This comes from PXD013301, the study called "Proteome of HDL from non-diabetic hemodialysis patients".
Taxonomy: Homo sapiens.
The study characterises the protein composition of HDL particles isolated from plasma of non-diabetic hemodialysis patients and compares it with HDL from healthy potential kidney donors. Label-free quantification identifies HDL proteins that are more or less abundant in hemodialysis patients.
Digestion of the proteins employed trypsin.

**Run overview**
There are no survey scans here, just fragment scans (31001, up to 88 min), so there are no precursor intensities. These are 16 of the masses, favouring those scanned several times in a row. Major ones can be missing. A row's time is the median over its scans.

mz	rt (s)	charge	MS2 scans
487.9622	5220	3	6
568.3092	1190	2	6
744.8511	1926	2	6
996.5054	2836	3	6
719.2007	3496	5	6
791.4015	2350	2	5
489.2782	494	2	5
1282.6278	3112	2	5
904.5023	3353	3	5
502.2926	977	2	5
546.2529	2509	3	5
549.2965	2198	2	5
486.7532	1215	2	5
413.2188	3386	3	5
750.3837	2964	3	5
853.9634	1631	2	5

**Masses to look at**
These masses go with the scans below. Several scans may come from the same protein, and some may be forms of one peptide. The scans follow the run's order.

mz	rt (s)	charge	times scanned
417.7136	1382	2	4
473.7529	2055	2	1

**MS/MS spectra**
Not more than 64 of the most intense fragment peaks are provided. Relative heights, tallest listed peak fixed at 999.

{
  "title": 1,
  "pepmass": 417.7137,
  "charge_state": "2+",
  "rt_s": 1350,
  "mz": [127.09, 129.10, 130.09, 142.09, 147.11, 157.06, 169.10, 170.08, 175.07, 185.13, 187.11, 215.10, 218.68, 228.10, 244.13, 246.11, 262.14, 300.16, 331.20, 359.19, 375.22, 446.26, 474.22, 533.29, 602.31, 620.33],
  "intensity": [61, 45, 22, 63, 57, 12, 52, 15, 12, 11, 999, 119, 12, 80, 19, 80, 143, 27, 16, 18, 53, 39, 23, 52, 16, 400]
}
Fragment ions: no assignments
Best match: unknown

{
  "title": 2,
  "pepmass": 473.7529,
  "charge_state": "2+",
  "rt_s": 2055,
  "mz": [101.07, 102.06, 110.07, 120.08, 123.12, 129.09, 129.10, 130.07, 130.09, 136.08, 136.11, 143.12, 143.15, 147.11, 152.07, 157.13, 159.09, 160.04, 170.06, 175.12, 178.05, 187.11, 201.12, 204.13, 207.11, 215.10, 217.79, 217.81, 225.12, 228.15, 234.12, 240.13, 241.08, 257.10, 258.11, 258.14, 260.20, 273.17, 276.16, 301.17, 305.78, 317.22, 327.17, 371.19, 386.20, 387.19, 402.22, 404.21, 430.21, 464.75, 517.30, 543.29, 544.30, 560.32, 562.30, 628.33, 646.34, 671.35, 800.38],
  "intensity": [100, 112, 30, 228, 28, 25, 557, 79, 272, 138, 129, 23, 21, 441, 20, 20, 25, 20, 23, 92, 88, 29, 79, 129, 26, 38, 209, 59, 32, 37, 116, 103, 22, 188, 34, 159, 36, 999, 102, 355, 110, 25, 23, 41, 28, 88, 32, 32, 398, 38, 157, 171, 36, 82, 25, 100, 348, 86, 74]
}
Fragment ions: immonium Q 101.07, immonium E 102.06, y1-H2O 129.10, y1-NH3 130.09, y1 147.11, y2-H2O 258.14, y2 276.16, b6-H2O^2+ 327.17, internal LQE 371.19, y3-H2O 386.20, y3-NH3 387.19, y3 404.21, b4 430.21, prec-H2O^2+ 464.75, y4 517.30, b5 543.29, b6 671.35, b7 800.38
Best match: RTDGLQEK 0.65; or EEKRQEK 0.30
The evidence is split between these peptides.

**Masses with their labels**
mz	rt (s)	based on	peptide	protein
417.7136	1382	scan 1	unknown	-
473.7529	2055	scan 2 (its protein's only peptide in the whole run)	RTDGLQEK (uncertain)	ANKRD11, if the peptide is right (rests on one peptide)